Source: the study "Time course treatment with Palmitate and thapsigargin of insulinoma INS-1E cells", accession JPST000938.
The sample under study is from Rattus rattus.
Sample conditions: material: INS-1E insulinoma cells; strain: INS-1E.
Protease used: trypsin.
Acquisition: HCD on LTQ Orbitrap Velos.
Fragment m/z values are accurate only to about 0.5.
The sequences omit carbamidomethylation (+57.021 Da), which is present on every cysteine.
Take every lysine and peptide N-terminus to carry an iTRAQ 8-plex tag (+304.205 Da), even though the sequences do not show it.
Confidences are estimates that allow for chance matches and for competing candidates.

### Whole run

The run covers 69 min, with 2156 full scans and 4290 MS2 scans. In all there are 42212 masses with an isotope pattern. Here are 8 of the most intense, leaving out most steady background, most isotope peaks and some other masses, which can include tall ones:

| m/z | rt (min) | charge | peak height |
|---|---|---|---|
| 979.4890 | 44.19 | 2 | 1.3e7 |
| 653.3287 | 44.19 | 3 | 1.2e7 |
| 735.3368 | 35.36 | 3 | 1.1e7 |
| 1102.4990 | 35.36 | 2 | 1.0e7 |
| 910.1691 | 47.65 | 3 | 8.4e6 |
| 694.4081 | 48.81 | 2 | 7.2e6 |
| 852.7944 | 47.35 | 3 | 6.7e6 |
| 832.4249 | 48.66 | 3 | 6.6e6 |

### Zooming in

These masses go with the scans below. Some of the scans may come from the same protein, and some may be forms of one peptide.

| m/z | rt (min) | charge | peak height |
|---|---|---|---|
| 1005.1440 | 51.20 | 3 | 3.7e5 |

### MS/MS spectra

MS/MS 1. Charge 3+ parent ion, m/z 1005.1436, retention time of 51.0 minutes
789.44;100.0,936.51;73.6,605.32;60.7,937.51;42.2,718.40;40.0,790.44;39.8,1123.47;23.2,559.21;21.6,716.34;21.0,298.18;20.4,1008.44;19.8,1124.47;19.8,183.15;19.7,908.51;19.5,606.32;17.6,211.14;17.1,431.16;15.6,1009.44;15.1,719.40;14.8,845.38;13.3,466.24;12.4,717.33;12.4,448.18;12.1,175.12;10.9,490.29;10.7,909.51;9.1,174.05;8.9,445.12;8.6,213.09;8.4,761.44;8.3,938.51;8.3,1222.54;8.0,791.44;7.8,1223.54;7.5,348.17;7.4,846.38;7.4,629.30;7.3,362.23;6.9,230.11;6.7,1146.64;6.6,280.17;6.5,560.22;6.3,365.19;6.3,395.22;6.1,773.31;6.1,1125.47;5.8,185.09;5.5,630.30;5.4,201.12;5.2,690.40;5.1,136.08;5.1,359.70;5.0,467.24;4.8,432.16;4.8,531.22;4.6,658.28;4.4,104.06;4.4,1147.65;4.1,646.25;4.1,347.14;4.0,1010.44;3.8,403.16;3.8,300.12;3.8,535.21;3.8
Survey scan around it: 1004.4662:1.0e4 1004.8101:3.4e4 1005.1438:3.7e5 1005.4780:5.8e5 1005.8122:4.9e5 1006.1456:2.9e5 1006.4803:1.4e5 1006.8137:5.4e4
Candidate sequences: unidentified

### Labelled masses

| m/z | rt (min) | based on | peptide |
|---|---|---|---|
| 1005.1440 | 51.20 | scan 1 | unassigned |